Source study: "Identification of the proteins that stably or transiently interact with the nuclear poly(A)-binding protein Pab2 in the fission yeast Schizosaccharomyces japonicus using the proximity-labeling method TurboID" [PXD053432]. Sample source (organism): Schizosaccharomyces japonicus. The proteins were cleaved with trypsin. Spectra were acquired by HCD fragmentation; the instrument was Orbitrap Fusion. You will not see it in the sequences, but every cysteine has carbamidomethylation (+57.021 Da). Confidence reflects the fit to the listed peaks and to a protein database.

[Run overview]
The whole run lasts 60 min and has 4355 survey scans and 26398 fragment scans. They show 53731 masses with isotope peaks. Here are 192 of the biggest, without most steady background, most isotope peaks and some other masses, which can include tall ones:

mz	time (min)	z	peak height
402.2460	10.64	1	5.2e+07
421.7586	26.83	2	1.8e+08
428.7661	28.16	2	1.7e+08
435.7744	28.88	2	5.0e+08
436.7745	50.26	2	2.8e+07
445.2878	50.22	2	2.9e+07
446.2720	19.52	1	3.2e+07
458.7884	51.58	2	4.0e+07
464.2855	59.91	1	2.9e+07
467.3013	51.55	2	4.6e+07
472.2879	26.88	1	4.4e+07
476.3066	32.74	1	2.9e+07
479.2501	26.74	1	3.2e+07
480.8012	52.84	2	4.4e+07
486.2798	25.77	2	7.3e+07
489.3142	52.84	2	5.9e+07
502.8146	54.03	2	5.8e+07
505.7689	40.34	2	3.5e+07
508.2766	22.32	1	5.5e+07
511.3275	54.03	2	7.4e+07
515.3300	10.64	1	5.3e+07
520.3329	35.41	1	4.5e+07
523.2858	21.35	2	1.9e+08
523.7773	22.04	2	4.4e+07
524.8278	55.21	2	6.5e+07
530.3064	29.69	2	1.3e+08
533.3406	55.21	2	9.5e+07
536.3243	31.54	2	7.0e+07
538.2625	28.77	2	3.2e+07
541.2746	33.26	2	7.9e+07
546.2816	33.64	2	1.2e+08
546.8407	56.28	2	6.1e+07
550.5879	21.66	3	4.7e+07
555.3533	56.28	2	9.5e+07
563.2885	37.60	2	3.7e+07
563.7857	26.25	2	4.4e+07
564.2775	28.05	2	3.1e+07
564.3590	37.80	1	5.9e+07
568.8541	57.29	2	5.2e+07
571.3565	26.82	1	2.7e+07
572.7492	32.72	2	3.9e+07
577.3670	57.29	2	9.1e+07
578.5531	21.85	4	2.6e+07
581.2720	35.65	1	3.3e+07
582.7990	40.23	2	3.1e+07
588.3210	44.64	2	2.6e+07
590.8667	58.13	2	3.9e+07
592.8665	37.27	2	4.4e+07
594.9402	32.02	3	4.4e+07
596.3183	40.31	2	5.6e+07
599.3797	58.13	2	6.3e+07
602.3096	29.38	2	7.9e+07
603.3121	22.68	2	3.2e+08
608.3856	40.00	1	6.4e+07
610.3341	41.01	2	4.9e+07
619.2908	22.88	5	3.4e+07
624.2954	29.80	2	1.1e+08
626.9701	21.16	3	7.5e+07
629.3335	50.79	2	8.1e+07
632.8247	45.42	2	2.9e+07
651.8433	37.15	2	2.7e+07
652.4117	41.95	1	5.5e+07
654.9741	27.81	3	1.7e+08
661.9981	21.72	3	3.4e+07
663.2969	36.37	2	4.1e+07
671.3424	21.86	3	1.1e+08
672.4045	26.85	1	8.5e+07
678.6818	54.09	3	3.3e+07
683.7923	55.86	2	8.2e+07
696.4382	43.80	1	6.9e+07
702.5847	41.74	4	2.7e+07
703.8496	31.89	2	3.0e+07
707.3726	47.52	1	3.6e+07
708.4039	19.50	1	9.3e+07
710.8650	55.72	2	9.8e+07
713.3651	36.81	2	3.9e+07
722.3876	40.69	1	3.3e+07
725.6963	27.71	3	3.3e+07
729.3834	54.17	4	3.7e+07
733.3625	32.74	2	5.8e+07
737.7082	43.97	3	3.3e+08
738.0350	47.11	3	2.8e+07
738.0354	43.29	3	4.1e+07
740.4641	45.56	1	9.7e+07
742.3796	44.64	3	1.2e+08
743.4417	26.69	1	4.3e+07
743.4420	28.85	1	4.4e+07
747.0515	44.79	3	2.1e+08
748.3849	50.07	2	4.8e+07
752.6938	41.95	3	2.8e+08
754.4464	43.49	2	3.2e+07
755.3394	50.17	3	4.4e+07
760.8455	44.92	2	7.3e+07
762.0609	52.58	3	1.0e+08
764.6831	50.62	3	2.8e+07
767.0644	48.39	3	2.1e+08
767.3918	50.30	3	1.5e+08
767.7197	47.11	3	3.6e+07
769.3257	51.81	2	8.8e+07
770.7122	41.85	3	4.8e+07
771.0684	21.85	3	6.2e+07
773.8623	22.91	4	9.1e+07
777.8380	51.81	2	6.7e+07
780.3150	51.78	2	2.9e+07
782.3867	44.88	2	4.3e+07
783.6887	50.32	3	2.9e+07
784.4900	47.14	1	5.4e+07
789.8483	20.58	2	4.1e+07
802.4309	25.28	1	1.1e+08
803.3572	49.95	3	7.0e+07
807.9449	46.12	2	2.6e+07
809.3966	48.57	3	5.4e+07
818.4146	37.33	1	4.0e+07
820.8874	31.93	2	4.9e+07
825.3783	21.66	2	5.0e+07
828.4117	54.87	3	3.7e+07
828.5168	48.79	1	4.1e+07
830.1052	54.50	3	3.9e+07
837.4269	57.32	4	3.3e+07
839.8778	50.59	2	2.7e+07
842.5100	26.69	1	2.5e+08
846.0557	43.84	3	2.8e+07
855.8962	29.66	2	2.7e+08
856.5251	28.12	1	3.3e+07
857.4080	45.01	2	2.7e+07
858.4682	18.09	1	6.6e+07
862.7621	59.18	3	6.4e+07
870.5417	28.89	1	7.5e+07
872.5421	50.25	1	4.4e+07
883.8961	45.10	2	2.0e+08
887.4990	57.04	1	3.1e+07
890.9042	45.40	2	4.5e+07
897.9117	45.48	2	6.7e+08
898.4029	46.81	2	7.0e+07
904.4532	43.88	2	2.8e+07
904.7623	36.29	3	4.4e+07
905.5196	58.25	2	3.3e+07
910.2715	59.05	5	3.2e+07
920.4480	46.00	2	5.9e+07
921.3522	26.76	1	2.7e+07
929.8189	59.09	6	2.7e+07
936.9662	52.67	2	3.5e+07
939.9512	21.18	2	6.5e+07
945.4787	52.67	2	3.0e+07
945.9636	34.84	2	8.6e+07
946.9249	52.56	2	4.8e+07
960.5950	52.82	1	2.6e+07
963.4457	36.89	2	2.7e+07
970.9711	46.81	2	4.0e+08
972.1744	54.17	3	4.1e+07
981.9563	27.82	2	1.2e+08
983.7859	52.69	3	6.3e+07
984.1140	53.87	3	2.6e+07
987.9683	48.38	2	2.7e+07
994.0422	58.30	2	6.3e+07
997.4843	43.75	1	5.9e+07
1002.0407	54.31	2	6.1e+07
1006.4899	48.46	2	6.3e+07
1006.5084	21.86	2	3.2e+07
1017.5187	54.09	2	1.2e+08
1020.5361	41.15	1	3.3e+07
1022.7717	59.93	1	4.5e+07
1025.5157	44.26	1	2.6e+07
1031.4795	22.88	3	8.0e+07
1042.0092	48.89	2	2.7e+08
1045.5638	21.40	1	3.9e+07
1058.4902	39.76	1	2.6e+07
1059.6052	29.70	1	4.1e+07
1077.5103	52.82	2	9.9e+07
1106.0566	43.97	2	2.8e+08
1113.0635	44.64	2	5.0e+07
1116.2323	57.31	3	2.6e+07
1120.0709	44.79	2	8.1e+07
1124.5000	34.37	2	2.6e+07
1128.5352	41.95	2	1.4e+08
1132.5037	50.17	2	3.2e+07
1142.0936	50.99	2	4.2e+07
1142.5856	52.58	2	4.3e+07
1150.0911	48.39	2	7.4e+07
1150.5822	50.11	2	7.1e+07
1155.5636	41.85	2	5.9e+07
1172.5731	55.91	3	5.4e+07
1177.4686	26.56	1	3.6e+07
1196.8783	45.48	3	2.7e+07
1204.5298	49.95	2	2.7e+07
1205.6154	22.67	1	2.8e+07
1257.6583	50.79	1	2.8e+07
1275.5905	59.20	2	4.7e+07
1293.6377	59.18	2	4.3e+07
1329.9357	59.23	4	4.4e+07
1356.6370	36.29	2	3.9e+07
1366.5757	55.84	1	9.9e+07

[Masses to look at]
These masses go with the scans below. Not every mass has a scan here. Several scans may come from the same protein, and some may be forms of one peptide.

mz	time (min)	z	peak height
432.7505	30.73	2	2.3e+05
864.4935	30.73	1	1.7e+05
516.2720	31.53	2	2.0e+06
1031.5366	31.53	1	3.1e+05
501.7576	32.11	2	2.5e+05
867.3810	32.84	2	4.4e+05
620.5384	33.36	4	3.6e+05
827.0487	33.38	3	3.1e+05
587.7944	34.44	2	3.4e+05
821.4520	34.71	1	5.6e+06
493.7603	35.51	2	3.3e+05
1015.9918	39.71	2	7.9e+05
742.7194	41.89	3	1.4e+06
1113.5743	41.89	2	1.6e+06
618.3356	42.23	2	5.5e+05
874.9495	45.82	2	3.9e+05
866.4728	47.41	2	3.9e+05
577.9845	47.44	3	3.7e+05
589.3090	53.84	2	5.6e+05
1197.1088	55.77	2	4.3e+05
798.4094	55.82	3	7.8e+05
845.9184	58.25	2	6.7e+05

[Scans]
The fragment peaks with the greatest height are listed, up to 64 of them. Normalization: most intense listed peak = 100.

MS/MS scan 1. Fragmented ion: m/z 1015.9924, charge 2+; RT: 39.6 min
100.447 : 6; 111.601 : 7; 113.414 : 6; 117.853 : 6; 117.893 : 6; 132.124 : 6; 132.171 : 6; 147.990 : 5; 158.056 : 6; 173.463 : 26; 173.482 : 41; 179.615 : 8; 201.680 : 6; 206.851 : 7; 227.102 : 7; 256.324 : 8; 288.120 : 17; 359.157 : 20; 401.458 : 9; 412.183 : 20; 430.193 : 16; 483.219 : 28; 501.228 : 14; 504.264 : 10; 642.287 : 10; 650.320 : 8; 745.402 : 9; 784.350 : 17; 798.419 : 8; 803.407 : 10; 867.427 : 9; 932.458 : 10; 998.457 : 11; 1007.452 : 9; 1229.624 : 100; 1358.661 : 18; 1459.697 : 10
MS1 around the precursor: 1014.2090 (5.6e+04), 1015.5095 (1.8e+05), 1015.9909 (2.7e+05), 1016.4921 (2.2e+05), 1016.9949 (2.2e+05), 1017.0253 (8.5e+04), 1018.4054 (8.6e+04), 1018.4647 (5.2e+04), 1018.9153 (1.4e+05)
Identified fragments: 504.264: y4, 803.407: y7, 932.458: y8, 1229.624: y11, 1358.661: y12, 1459.697: y13, 288.120: b3, 359.157: b4, 430.193: b5, 501.228: b6, 412.183: b5-H2O, 483.219: b6-H2O, 784.350: b9-H2O, 227.102: internal EP
Peptide matches:
- SEAAAAATEPVTEAEVDELK: high

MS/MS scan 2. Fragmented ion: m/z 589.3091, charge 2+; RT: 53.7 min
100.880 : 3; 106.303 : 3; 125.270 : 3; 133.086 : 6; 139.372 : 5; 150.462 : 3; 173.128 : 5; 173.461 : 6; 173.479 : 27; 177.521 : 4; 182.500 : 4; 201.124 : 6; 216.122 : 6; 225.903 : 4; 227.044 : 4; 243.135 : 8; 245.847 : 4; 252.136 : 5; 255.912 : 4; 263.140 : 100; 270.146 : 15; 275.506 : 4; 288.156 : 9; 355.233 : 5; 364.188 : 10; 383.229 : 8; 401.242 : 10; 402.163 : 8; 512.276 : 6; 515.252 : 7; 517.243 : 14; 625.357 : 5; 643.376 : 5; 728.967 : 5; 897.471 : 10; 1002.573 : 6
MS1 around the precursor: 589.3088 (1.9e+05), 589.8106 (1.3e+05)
Identified fragments: 263.140: y2, 364.188: y3, 201.124: b2, 288.156: b3, 401.242: b4, 517.243: y5-H2O, 270.146: b3-H2O, 383.229: b4-H2O, 625.357: b6-H2O, 897.471: b9-H2O, 173.128: a2, 243.135: internal LE, 402.163: internal EGNT
Peptide matches:
- LSSLLEGNTPF: high

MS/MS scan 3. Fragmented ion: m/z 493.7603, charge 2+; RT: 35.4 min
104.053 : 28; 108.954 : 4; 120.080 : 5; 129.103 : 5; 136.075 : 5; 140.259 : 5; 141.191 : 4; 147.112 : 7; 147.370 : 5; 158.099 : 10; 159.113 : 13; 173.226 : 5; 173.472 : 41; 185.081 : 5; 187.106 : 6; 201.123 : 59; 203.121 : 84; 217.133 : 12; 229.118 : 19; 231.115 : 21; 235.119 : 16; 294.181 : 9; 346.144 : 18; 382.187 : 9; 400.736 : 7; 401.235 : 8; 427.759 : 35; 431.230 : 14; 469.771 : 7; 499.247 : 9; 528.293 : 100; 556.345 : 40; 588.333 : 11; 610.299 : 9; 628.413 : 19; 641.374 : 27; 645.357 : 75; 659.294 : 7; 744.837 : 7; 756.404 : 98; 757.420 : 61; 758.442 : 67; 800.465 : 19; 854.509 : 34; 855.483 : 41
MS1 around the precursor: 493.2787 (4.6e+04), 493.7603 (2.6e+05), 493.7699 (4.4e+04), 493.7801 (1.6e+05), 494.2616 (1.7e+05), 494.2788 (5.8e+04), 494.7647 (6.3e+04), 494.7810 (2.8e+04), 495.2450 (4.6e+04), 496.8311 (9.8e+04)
Identified fragments: 147.112: y1, 294.181: y2, 528.293: y4, 641.374: y5, 756.404: y6, 855.483: y7, 231.115: b2, 346.144: b3, 129.103: y1-H2O, 203.121: a2, 201.123: internal DI-CO, 229.118: internal DI, 235.119: internal PH, 382.187: internal PHF, 104.053: Imm-M, 120.080: Imm-F
Peptide matches:
- MVDIPHFK: high

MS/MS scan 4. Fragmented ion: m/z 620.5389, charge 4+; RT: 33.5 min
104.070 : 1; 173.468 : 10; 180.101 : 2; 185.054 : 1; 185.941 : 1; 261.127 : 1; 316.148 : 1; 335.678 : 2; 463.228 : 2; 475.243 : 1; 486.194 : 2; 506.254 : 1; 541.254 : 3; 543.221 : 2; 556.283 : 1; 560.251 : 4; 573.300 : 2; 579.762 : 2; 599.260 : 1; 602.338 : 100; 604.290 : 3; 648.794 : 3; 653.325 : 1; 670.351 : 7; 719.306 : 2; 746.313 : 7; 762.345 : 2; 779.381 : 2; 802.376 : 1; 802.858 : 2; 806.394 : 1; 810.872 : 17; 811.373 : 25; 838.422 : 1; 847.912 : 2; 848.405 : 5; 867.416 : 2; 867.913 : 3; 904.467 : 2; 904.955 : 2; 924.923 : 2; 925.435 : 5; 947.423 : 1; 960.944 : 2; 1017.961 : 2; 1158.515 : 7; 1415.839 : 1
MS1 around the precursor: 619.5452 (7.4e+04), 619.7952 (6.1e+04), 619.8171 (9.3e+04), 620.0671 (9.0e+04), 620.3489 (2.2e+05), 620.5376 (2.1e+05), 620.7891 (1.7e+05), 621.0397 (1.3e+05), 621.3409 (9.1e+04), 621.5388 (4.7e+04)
Identified fragments: 475.243: y3, 604.290: y4, 719.306: y5, 316.148: y7^3, 1158.515: y9, 579.762: y9^2, 762.345: y12^2, 810.872: y13^2, 867.416: y14^2, 924.923: y15^2, 261.127: b2, 560.251: b5, 746.313: b7, 543.221: b5-NH3, 463.228: internal PIDH, 811.373: y13^2 iso1, 867.913: y14^2 iso1
Peptide matches:
- IM[Oxidation]ANNADLPIDHPDVQDEYHR: high

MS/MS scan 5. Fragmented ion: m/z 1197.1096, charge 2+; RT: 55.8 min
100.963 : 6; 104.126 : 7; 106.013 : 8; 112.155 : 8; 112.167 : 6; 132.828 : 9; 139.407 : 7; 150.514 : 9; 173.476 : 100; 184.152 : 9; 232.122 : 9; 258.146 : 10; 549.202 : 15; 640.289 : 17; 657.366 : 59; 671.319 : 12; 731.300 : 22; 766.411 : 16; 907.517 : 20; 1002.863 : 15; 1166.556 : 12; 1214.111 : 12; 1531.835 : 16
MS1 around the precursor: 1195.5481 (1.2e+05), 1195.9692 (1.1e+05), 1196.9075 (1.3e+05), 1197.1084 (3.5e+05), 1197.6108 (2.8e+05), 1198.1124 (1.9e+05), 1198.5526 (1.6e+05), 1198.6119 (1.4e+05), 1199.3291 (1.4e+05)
Identified fragments: 657.366: y7, 907.517: y9, 1531.835: y15, 766.411: y15^2, 549.202: b5, 731.300: b7-H2O
Peptide matches:
- SETCALSIPELGLDLHPGTLGGR: low

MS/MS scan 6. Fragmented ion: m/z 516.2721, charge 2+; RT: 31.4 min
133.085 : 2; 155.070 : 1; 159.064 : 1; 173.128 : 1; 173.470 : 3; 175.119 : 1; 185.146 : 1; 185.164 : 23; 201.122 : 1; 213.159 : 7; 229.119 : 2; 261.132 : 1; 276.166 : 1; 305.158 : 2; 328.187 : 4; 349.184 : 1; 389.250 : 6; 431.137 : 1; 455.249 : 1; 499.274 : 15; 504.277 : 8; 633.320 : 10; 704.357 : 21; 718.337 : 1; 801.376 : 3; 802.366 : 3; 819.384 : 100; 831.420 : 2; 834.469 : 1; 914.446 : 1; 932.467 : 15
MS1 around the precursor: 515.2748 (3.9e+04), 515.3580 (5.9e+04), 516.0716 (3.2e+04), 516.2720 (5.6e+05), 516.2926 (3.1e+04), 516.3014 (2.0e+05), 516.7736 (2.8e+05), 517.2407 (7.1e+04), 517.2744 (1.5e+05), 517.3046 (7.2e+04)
Identified fragments: 175.119: y1, 276.166: y2, 389.250: y3, 504.277: y4, 633.320: y5, 704.357: y6, 819.384: y7, 932.467: y8, 213.159: b2, 328.187: b3, 801.376: y7-H2O, 185.164: a2, 201.122: internal LD-CO, 229.119: internal LD, 431.137: internal DAED
Peptide matches:
- VLDAEDLTR: high

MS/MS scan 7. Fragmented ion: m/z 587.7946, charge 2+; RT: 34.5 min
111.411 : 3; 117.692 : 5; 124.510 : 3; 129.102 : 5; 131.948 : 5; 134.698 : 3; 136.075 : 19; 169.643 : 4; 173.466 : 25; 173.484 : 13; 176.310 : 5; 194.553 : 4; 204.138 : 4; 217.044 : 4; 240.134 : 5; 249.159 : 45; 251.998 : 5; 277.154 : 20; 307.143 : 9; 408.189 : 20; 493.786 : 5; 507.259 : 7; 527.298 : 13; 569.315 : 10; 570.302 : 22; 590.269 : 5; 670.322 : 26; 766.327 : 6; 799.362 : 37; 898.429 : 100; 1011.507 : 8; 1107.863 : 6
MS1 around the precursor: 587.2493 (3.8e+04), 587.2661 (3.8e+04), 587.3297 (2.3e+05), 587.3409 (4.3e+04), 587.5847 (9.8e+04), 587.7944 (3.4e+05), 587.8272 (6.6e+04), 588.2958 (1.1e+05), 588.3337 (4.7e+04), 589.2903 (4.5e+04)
Identified fragments: 307.143: y2, 408.189: y3, 507.259: y4, 670.322: y5, 799.362: y6, 898.429: y7, 1011.507: y8, 277.154: b2, 129.102: y1-H2O, 249.159: a2, 136.075: Imm-Y
Peptide matches:
- YIVEYVTCK: high

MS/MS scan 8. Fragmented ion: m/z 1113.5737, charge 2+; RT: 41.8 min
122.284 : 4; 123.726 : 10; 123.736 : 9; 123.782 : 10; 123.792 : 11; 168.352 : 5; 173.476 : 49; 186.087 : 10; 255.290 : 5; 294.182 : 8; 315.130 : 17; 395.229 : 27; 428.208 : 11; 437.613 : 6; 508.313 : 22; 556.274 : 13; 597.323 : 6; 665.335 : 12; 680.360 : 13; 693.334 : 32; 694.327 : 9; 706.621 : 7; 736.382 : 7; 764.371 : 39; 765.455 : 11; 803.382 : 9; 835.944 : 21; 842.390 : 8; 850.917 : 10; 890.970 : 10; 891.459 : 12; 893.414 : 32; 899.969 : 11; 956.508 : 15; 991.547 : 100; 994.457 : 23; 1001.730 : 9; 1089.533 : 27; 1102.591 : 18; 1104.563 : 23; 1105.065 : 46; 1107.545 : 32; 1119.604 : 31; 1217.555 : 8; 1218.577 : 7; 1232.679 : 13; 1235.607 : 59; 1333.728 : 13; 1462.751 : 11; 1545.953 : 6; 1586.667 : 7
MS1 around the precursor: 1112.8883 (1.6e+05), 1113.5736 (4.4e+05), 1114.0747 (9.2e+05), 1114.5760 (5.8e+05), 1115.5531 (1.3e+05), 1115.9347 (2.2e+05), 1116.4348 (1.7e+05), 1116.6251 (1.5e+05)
Identified fragments: 294.182: y2, 395.229: y3, 508.313: y4, 765.455: y7, 991.547: y9, 1119.604: y10, 1232.679: y11, 1333.728: y12, 835.944: y15^2, 899.969: y16^2, 956.508: y17^2, 186.087: b2, 315.130: b3, 428.208: b4, 556.274: b5, 693.334: b6, 764.371: b7, 893.414: b8, 994.457: b9, 1107.545: b10, 1235.607: b11, 803.382: b15^2, 1102.591: y10-NH3, 890.970: y16-H2O^2, 891.459: y16-NH3^2, 1089.533: b10-H2O, 1218.577: b11-NH3, 850.917: b16-H2O^2, 665.335: a6, 1104.563: precursor-H2O^2, 1105.065: precursor-NH3^2, 597.323: internal PEGSII
Peptide matches:
- NAEIQHAETIQPEGSIITFK: high

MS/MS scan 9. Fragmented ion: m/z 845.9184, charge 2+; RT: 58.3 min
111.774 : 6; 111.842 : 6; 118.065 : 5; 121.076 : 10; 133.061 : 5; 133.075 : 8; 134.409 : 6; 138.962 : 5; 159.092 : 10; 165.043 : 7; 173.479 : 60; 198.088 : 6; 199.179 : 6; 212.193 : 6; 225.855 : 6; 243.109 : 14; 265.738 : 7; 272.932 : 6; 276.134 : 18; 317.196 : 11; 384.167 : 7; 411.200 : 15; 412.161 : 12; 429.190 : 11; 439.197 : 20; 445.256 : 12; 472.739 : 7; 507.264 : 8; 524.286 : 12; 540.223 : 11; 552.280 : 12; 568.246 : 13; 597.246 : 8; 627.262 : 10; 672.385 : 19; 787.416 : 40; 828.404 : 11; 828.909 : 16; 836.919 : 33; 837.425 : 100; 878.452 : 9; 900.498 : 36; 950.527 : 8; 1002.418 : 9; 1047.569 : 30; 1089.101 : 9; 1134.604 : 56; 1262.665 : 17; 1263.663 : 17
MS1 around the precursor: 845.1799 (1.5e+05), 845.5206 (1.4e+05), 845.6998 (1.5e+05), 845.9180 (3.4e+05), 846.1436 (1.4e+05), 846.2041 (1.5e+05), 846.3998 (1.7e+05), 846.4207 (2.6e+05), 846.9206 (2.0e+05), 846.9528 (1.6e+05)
Identified fragments: 317.196: y3, 445.256: y4, 672.385: y6, 787.416: y7, 900.498: y8, 1047.569: y9, 524.286: y9^2, 1134.604: y10, 1262.665: y11, 243.109: b2, 429.190: b3, 412.161: b3-NH3, 540.223: b4-NH3, 627.262: b5-NH3, 836.919: precursor-H2O^2, 837.425: precursor-NH3^2, 159.092: Imm-W, 1263.663: y11 iso1
Peptide matches:
- QNWQSFLDNLQAAR: high

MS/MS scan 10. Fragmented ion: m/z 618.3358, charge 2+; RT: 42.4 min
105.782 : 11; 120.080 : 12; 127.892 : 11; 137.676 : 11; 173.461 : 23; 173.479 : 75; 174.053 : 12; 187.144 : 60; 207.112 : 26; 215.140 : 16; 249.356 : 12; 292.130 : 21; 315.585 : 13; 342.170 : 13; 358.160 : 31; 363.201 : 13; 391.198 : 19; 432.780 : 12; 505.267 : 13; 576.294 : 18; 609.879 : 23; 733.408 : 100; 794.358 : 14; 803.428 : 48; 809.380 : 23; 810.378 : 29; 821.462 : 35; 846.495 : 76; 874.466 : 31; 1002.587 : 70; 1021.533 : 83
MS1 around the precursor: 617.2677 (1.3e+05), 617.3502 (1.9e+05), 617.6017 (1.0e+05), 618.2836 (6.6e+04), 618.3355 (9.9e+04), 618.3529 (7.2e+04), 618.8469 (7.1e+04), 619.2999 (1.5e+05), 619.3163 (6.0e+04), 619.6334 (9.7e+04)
Identified fragments: 576.294: y5, 803.428: y7, 874.466: y8, 1021.533: y9, 215.140: b2, 187.144: a2, 120.080: Imm-F
Peptide matches:
- TIFANINDISK: fairly high

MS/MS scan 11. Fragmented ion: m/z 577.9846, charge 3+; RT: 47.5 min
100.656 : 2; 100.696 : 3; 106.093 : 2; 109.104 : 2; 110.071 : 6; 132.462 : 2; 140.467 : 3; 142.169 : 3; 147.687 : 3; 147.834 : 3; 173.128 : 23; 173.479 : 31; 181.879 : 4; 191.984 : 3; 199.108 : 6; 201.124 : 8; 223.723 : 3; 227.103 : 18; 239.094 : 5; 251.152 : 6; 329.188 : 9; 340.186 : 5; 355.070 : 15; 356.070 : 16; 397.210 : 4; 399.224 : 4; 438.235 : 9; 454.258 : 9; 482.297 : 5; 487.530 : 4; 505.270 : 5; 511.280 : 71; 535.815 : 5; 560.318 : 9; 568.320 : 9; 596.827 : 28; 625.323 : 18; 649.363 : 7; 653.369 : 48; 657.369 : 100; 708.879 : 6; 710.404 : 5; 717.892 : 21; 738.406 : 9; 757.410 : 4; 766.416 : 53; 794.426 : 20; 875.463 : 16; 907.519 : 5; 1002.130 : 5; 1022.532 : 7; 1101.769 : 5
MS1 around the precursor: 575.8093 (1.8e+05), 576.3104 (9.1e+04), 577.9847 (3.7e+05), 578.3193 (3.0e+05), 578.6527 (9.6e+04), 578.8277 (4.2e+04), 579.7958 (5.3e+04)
Identified fragments: 560.318: y6, 657.369: y7, 329.188: y7^2, 794.426: y8, 907.519: y9, 454.258: y9^2, 1022.532: y10, 568.320: y11^2, 596.827: y12^2, 653.369: y13^2, 717.892: y14^2, 766.416: y15^2, 511.280: y15^3, 201.124: b2, 710.404: b7, 708.879: y14-H2O^2, 757.410: y15-H2O^2, 173.128: a2, 199.108: internal PE-CO, 227.103: internal PE, 251.152: internal LH, 340.186: internal IPE, 397.210: internal PELG, 399.224: internal LGLD, 625.323: internal PELGLD, 110.071: Imm-H
Peptide matches:
- SIPELGLDLHPGTLGGR: high

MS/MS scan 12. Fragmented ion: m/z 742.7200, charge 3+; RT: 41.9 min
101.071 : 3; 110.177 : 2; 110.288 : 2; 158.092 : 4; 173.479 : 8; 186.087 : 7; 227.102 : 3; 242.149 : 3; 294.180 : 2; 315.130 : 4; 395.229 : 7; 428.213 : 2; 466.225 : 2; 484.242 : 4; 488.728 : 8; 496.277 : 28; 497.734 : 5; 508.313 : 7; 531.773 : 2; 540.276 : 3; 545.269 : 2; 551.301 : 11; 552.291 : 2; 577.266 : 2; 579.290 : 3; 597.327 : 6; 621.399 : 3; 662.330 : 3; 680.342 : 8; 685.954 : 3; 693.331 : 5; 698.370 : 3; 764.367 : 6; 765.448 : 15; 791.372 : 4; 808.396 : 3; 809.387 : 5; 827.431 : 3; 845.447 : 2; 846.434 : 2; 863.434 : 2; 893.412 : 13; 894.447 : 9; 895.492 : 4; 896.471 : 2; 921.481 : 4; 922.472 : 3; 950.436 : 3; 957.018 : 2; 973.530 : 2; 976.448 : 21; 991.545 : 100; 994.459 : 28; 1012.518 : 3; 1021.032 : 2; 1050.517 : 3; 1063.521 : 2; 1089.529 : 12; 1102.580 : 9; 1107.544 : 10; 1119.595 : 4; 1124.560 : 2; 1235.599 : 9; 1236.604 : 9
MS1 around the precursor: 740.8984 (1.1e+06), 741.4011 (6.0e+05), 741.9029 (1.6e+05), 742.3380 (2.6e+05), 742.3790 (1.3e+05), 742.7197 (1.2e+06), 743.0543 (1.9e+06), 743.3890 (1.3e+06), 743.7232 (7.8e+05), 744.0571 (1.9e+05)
Same neutral mass as scan 8, in a different charge state and at about the same time. Recurring here: that scan's b10, b11, y2, y3, y4, y7, y9 and y10.
Identified fragments: 294.180: y2, 395.229: y3, 508.313: y4, 621.399: y5, 765.448: y7, 991.545: y9, 496.277: y9^2, 1119.595: y10, 1021.032: y18^2, 186.087: b2, 315.130: b3, 428.213: b4, 693.331: b6, 764.367: b7, 893.412: b8, 994.459: b9, 497.734: b9^2, 1107.544: b10, 1235.599: b11, 973.530: y9-H2O, 1102.580: y10-NH3, 551.301: y10-H2O^2, 827.431: y15-NH3^2, 1012.518: y18-NH3^2, 976.448: b9-H2O, 488.728: b9-H2O^2, 1089.529: b10-H2O, 545.269: b10-H2O^2, 158.092: a2, 227.102: internal PE, 242.149: internal IQ, 484.242: internal PEGSI, 597.327: internal PEGSII, 101.071: Imm-Q, 1236.604: b11 iso1
Peptide matches:
- NAEIQHAETIQPEGSIITFK: high

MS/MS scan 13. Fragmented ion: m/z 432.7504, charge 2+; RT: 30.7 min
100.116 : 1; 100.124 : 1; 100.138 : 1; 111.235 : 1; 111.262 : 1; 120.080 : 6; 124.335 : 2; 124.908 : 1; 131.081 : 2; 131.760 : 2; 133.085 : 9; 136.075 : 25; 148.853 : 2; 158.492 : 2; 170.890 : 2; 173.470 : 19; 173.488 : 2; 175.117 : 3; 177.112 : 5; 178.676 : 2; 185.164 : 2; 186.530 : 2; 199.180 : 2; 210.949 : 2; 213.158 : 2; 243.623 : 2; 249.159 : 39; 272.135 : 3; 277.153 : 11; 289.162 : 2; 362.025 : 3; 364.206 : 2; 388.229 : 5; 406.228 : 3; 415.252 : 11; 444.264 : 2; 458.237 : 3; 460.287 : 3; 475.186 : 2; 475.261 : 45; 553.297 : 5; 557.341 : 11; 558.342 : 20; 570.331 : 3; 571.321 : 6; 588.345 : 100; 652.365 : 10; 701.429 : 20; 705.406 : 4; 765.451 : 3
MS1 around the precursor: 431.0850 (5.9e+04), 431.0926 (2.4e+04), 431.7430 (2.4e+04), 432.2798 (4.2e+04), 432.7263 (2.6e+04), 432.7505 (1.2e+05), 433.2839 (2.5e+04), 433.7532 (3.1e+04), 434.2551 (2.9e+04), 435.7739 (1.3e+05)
Identified fragments: 175.117: y1, 289.162: y2, 388.229: y3, 475.261: y4, 588.345: y5, 701.429: y6, 277.153: b2, 272.135: y2-NH3, 458.237: y4-NH3, 570.331: y5-H2O, 571.321: y5-NH3, 249.159: a2, 136.075: Imm-Y
Peptide matches:
- YLISVNR: high

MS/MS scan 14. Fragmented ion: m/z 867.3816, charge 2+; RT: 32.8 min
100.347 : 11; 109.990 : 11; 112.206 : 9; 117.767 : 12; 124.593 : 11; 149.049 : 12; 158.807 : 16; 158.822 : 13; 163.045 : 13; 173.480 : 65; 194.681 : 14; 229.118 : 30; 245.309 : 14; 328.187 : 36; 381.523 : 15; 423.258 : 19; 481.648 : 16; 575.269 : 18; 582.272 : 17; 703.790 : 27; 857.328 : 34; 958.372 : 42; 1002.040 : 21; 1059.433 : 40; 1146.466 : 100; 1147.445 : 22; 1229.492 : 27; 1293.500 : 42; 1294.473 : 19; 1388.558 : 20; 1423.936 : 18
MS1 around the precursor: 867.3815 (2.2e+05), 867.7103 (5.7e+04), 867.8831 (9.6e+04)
Identified fragments: 582.272: y5, 857.328: y7, 958.372: y8, 1059.433: y9, 1146.466: y10, 1293.500: y11, 703.790: y12^2, 229.118: b2, 328.187: b3, 1229.492: y11-CH4SO, 1388.558: y12-H2O, 423.258: b4-H2O
Peptide matches:
- EVVIM[Oxidation]STTCDACGFK: high

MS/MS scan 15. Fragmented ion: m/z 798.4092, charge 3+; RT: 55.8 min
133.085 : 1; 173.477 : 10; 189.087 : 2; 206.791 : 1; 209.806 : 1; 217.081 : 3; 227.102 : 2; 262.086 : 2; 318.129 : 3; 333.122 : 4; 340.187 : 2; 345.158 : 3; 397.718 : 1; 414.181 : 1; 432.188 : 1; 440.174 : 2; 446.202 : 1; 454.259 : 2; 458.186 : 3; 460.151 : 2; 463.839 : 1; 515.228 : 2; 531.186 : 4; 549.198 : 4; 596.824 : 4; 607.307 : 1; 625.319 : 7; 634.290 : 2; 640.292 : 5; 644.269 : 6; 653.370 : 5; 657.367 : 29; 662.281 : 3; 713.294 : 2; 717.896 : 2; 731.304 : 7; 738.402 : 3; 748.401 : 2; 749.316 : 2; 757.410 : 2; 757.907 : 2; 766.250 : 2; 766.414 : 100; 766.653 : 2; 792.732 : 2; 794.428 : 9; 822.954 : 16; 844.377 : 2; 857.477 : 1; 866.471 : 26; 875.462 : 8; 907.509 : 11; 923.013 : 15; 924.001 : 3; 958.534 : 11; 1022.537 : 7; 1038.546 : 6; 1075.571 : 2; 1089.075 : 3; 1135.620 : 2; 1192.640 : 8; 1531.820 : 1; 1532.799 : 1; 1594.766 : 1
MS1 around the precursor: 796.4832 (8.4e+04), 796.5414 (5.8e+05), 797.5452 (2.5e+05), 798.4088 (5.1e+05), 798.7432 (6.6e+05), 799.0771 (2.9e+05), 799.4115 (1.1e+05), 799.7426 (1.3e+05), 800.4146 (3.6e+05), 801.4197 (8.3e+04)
Compared with scan 11, the neutral mass is about 661.27 Da heavier. The peaks in common include scan 11's y7, y8, y9, y9^2, y10, y12^2, y13^2 and y15^2.
Identified fragments: 657.367: y7, 794.428: y8, 397.718: y8^2, 907.509: y9, 454.259: y9^2, 1022.537: y10, 1135.620: y11, 1192.640: y12, 596.824: y12^2, 653.370: y13^2, 1531.820: y15, 766.414: y15^2, 822.954: y16^2, 866.471: y17^2, 923.013: y18^2, 958.534: y19^2, 1038.546: y20^2, 1089.075: y21^2, 217.081: b2, 318.129: b3, 549.198: b5, 662.281: b6, 749.316: b7, 757.410: y15-H2O^2, 757.907: y15-NH3^2, 460.151: b4-H2O, 531.186: b5-H2O, 644.269: b6-H2O, 731.304: b7-H2O, 844.377: b8-H2O, 189.087: a2, 634.290: a6, 792.732: precursor-NH3^3, 227.102: internal PE, 262.086: internal TC, 333.122: internal TCA, 340.187: internal IPE, 345.158: internal CAL, 432.188: internal CALS, 625.319: internal PELGLD
Peptide matches:
- SETCALSIPELGLDLHPGTLGGR: high

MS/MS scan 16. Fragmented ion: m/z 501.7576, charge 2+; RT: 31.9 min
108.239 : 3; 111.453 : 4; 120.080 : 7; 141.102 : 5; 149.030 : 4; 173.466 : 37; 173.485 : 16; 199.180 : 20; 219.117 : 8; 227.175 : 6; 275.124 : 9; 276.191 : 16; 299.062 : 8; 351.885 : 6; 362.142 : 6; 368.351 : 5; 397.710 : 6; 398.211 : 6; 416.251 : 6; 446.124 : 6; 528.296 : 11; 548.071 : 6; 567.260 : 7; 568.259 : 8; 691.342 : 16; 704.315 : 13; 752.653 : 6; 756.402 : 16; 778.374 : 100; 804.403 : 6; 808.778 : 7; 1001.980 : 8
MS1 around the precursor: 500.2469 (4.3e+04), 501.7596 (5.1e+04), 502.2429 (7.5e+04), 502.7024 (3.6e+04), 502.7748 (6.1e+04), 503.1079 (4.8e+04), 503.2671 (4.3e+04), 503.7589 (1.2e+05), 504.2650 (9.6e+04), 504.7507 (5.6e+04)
Relative to scan 3, the neutral mass is about 15.99 Da heavier. The peaks in common include scan 3's y4 and y6. Moved by the same mass: that scan's b3 to 362.142.
Identified fragments: 528.296: y4, 756.402: y6, 362.142: b3, 219.117: a2, 120.080: Imm-F
Peptide matches:
- M[Oxidation]VDIPHFK: fairly high

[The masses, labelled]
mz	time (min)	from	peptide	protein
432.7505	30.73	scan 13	YLISVNR	ght2
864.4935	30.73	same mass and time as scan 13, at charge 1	YLISVNR	ght2
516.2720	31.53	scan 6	VLDAEDLTR	zpr1
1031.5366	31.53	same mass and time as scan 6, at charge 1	VLDAEDLTR	zpr1
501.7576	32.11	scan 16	M[Oxidation]VDIPHFK	zpr1
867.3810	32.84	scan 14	EVVIM[Oxidation]STTCDACGFK	zpr1
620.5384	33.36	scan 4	IM[Oxidation]ANNADLPIDHPDVQDEYHR	ght2
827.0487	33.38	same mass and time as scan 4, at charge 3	IM[Oxidation]ANNADLPIDHPDVQDEYHR	ght2
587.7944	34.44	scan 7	YIVEYVTCK	tif212
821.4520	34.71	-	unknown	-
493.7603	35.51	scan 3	MVDIPHFK	zpr1
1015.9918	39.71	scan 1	SEAAAAATEPVTEAEVDELK	tif212
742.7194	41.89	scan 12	NAEIQHAETIQPEGSIITFK	zpr1
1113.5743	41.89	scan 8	NAEIQHAETIQPEGSIITFK	zpr1
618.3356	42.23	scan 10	TIFANINDISK	tif212
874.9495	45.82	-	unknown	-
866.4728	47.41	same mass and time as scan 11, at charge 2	SIPELGLDLHPGTLGGR	zpr1
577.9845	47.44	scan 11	SIPELGLDLHPGTLGGR	zpr1
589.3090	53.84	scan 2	LSSLLEGNTPF	zpr1
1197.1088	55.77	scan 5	SETCALSIPELGLDLHPGTLGGR (uncertain)	zpr1, if the peptide is right
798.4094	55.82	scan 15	SETCALSIPELGLDLHPGTLGGR	zpr1
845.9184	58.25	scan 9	QNWQSFLDNLQAAR	zpr1

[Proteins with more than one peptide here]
- Scans 1, 7 and 10: 3 peptides of Translation initiation factor eIF2 beta subunit (tif212, B6K8C5). These scans cover residues 55-74, 204-214 and 261-269 of its 316 residues.
- Scans 2, 3, 6, 8, 9, 11, 12, 14, 15 and 16: 8 peptides of EF-1 alpha binding zinc finger protein Zpr1 (zpr1, B6K2J0). These scans cover residues 73-92, 166-176, 265-287, 308-316, 321-343 and 376-389 of its 456 residues. Scan 5 may belong here too.
- Scans 4 and 13: 2 peptides of Hexose transporter Ght2 (ght2, B6JUT2). These scans cover residues 205-211 and 218-238 of its 524 residues.